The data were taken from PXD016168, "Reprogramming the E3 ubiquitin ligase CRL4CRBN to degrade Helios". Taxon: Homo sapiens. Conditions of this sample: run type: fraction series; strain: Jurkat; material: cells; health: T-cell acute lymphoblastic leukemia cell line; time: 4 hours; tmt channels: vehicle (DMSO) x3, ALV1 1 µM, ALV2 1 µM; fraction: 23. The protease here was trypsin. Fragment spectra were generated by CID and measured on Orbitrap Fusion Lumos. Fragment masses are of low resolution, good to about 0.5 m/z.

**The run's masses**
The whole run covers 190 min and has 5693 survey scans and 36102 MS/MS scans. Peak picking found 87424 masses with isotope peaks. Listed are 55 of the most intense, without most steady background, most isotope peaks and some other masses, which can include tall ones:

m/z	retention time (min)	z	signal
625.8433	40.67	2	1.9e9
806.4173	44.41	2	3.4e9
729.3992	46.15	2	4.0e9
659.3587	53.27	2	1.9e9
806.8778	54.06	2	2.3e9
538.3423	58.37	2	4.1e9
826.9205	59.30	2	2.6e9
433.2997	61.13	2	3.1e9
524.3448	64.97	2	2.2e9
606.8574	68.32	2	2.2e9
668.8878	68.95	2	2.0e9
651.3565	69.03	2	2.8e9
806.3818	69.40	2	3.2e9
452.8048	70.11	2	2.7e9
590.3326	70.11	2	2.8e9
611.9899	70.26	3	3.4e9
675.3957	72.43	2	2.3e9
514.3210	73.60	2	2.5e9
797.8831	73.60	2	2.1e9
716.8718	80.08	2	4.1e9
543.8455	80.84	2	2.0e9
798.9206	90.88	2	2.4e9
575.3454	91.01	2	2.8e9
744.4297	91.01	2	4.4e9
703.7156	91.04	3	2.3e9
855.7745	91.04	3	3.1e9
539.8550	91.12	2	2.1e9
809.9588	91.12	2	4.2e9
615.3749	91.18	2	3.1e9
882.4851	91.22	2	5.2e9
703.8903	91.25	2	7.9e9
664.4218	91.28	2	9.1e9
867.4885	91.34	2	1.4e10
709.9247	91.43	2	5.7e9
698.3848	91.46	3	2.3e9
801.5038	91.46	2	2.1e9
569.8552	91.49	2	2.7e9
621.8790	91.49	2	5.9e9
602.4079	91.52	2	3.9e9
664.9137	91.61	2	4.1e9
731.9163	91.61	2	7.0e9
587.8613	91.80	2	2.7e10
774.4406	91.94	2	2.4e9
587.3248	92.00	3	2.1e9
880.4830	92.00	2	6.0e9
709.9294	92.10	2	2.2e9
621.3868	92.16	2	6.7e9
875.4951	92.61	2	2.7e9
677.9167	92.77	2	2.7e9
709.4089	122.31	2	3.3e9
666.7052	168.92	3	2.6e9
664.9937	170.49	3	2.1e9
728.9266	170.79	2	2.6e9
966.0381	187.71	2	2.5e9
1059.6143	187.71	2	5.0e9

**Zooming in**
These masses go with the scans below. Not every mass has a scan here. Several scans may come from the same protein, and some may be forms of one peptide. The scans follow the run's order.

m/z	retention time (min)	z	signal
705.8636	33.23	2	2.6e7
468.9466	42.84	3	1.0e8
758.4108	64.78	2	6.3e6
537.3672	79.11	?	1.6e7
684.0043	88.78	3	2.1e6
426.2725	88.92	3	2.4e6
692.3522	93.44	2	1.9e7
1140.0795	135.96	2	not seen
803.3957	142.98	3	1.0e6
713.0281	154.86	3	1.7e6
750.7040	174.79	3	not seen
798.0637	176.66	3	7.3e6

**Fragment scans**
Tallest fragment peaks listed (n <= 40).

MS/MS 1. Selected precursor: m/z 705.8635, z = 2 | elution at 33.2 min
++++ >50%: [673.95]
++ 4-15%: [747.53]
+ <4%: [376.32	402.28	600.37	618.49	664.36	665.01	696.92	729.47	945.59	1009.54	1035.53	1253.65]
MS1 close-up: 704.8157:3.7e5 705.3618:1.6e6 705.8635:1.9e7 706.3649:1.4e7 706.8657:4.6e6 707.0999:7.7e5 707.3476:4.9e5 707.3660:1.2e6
Marked peaks: y1 376.32, b2 402.28, y3-18 600.37, y3 618.49, b4 664.36, p-18^2 696.92, y4-18 729.47, y4 747.53, y6 1009.54, b7 1035.53
Ranking:
- [+229.1629]-GDM[+15.9949]DELEK[+229.1629]: 0.90

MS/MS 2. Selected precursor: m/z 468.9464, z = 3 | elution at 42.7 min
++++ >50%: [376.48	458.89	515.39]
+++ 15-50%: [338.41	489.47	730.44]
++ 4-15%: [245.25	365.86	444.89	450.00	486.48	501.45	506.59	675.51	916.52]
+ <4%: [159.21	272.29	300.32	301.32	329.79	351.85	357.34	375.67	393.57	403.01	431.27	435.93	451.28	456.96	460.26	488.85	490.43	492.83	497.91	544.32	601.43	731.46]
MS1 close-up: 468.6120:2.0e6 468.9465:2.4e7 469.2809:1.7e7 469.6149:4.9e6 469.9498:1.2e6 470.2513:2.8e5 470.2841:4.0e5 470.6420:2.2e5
Marked peaks: immonium W 159.21, y2^2 245.25, b3^2 301.32, y3^2 338.41, b4^2 365.86, y1 376.48, b5-18^2 450.00, y5-18^2 451.28, b5^2 458.89, b2 486.48, y2 489.47, y2 13C 490.43, b6-18^2 506.59, b6^2 515.39, b3 601.43, y3 675.51, b4 730.44, b4 13C 731.46, b5 916.52
Ranking:
- K[+229.1629]QDEWIK[+229.1629]: 0.75
- [+229.1629]-KQDEWIK[+229.1629]: 0.10
- something unlisted: 0.15
These differ only in where the modification sits.

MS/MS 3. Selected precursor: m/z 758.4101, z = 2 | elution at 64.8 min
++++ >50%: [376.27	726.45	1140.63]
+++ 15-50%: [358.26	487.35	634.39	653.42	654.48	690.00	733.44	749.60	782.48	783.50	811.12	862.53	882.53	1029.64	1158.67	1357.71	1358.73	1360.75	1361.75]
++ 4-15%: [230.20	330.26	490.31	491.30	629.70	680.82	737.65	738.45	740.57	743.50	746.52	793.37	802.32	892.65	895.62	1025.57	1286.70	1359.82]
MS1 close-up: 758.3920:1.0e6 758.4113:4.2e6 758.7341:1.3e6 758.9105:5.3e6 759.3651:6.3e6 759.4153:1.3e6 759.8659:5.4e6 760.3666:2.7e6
Marked peaks: a1 330.26, b1 358.26, y1 376.27, b2 487.35, b3 634.39, y3 654.48, b4 733.44, p-18^2 749.60, y4 783.50, b5 862.53, y5 882.53, b6 1025.57, y6 1029.64, b7 1140.63, y7 1158.67
Ranking:
- [+229.1629]-QQ[+0.9840]FVEYDK[+229.1629]: 0.98

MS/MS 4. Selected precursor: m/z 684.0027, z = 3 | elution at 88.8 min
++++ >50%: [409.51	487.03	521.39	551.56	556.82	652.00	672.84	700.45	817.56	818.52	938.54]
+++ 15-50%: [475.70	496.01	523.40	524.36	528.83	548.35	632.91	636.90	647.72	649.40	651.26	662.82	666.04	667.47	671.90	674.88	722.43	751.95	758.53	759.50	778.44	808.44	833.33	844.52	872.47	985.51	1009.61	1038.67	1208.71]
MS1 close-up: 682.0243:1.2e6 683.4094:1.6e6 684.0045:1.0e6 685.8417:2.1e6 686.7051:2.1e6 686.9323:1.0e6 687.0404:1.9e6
Marked peaks: b6^2 521.39, y4 548.35, b7^2 556.82, b8^2 636.90, y10^2 649.40, b10^2 751.95, y6 778.44, b11^2 808.44, y7 or b13^2 938.54, y8 1009.61
Ranking:
- [+229.1629]-HLC[+57.0215]LC[+57.0215]QAC[+57.0215]TEILM[+15.9949]R: 0.90

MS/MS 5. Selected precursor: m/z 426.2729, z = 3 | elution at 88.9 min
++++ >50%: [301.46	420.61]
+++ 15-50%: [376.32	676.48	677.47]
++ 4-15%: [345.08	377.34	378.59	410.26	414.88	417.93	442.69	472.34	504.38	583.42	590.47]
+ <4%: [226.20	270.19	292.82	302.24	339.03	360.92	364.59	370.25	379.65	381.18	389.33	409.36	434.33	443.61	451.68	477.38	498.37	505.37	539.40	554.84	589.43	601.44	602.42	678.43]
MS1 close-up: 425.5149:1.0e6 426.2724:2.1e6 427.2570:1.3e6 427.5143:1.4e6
Marked peaks: y3^2 or a1 301.46, y1 376.32, y1 13C 377.34, p-18^3 420.61, y2 504.38, y3-18 583.42, b3 589.43, y3 601.44, b4 676.48
Ranking:
- [+229.1629]-VIFSPQK[+229.1629]: 0.98

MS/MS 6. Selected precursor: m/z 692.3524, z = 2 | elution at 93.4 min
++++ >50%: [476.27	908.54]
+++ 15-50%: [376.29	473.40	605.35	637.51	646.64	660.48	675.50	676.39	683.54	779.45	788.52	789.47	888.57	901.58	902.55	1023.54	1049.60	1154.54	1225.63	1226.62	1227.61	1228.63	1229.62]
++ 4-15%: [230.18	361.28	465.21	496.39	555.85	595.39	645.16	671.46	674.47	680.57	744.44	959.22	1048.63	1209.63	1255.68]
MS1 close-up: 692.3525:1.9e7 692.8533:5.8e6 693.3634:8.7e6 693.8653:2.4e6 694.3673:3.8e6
Marked peaks: b1 361.28, y3-17 465.21, b2 476.27, y4 595.39, b3 605.35, b4 676.39, p-18^2 683.54, y6 779.45, b5 789.47, b6 902.55, y7 908.54, y8 1023.54, b7 1049.60, b8 1209.63
Ranking:
- [+229.1629]-MDQ[+0.9840]AIIFC[+57.0215]R: 0.99

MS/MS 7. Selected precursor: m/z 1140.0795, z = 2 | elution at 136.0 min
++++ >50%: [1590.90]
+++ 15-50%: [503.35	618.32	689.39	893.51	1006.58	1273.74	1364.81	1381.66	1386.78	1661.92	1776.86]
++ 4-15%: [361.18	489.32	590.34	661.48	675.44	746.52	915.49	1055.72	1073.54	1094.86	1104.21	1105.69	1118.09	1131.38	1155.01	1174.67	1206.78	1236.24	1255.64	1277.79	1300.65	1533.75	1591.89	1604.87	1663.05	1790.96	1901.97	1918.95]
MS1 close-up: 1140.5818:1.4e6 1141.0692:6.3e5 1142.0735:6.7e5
Marked peaks: b1 361.18, b2 489.32, y4 503.35, a3 590.34, y5 or b3 618.32, a4 661.48, y6 675.44, b4 689.39, y7 746.52, y8 893.51, b6 915.49, y9 1006.58, b8-18 1055.72, b8 1073.54, y10 1105.69, p-18^2 1131.38, b9 1174.67, y11 1206.78, b10-18 1255.64, b10 1273.74, y12 1277.79, y13 1364.81, b11 1386.78, b12 1533.75, y15 1590.90, y15 13C 1591.89, b13 1604.87, y16 1661.92, y16 13C 1663.05, b15 1776.86, y17 1790.96, y18-17 1901.97, y18 1918.95
Ranking:
- [+229.1629]-MQEAPESATVIFAGDTNLR: 0.99

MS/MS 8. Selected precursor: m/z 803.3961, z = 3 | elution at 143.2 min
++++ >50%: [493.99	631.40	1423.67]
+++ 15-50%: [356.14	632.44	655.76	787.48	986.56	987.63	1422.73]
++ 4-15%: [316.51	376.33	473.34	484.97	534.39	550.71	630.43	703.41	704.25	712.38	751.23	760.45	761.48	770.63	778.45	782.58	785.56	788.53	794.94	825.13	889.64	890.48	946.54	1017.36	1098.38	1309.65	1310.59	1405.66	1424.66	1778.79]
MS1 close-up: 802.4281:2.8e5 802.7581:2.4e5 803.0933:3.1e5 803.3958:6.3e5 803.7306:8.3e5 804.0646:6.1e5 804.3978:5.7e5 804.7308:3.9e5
Marked peaks: y4^2 316.51, y1 376.33, y7^2 493.99, y3 534.39, y8^2 550.71, b6 630.43, y4 631.40, y4 13C 632.44, b13^2 655.76, y5 760.45, b17^2 or y6 889.64, y16^2 946.54, y7 986.56, b13 1309.65, b14-17 1405.66, b14 1422.73, y15 1778.79
Ranking:
- NGMTLLMM[+15.9949]GSADALPEEPSAK[+229.1629]: 0.65
- NGMTLLM[+15.9949]MGSADALPEEPSAK[+229.1629]: 0.30
These differ only in where the modification sits.

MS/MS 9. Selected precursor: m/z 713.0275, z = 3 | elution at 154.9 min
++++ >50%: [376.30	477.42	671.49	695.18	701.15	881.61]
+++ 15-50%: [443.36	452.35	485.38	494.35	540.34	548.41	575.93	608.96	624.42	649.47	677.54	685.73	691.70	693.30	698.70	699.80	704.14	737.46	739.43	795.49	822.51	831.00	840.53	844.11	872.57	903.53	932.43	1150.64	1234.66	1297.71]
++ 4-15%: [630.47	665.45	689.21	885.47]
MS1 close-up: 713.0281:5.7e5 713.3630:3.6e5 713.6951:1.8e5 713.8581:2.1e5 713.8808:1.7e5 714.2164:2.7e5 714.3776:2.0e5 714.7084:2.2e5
Marked peaks: y1 376.30, y2 477.42, y6^2 494.35, b7^2 540.34, b8^2 575.93, y3 624.42, b9^2 649.47, b10^2 699.80, y4 739.43, y5-18 822.51, b12^2 831.00, y5 840.53, b13-18^2 872.57, b13^2 881.61, b6 932.43, b8 1150.64, b9 1297.71
Ranking:
- [+229.1629]-LLNC[+57.0215]SDFAFTDM[+15.9949]TK[+229.1629]: 0.99

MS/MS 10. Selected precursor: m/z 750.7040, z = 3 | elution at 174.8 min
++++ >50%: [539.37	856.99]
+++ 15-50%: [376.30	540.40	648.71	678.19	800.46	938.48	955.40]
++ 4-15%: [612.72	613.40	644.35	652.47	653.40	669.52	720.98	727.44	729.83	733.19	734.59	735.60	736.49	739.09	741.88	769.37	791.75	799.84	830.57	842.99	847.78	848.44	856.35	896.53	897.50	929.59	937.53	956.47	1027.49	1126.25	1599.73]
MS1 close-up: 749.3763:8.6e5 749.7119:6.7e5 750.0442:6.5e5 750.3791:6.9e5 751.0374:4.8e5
Marked peaks: y1 376.30, y2 539.37, y2 13C 540.40, y9^2 648.71, y3 652.47, y3 13C 653.40, b12^2 678.19, y11^2 741.88, b6 769.37, b14^2 799.84, b7 856.35, y5 896.53, y5 13C 897.50, b8 955.40
Ranking:
- FNAC[+57.0215]FESVATNIDEIYK[+229.1629]: 0.99

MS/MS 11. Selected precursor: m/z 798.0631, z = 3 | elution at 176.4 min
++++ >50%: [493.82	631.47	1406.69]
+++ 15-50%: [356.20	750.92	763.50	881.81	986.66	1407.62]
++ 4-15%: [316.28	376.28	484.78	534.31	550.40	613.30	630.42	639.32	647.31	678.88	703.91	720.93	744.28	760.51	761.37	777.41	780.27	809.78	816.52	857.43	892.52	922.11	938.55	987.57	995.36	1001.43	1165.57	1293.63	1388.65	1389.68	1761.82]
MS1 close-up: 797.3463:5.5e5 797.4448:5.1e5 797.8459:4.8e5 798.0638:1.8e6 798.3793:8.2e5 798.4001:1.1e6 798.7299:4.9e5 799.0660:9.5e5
Marked peaks: y4^2 316.28, y1 376.28, y7^2 493.82, y3 534.31, y8^2 550.40, b6 630.42, y4 631.47, b13^2 647.31, y11^2 678.88, b14^2 703.91, y13^2 750.92, y5 760.51, b7 761.37, y14^2 816.52, b17^2 or y15^2 881.81, b8 892.52, y16^2 938.55, y7 986.66, y7 13C 987.57, y17^2 995.36, b13 1293.63, b14-18 1388.65, b14 1406.69, b14 13C 1407.62, b17 1761.82
Ranking:
- NGMTLLMMGSADALPEEPSAK[+229.1629]: 0.99

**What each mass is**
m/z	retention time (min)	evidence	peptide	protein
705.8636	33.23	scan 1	[+229.1629]-GDM[+15.9949]DELEK[+229.1629]	SMC1A
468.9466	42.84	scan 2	K[+229.1629]QDEWIK[+229.1629] (site uncertain)	USP14
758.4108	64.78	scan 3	[+229.1629]-QQ[+0.9840]FVEYDK[+229.1629]	RCN2
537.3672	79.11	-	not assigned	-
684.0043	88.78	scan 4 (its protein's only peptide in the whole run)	[+229.1629]-HLC[+57.0215]LC[+57.0215]QAC[+57.0215]TEILM[+15.9949]R	RNF26 (rests on one peptide)
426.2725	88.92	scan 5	[+229.1629]-VIFSPQK[+229.1629]	VPS33B
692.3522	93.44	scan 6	[+229.1629]-MDQ[+0.9840]AIIFC[+57.0215]R	DDX1
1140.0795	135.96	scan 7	[+229.1629]-MQEAPESATVIFAGDTNLR	TDP2
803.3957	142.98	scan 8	NGMTLLMM[+15.9949]GSADALPEEPSAK[+229.1629] (site uncertain)	USP14
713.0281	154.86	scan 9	[+229.1629]-LLNC[+57.0215]SDFAFTDM[+15.9949]TK[+229.1629]	VPS33B
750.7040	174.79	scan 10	FNAC[+57.0215]FESVATNIDEIYK[+229.1629]	SMC1A
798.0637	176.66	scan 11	NGMTLLMMGSADALPEEPSAK[+229.1629]	USP14

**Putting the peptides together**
- Scans 1 and 10: 2 peptides of Structural maintenance of chromosomes protein 1A (SMC1A, Q14683). These scans cover residues 331-338 and 1070-1086 of its 1233 residues.
- Scans 2, 8 and 11: 2 peptides of Ubiquitin carboxyl-terminal hydrolase 14 (USP14, P54578). These scans cover residues 65-85 and 443-449 of its 494 residues.
- Scans 5 and 9: 2 peptides of Vacuolar protein sorting-associated protein 33B (VPS33B, Q9H267). These scans cover residues 113-119 and 543-556 of its 617 residues.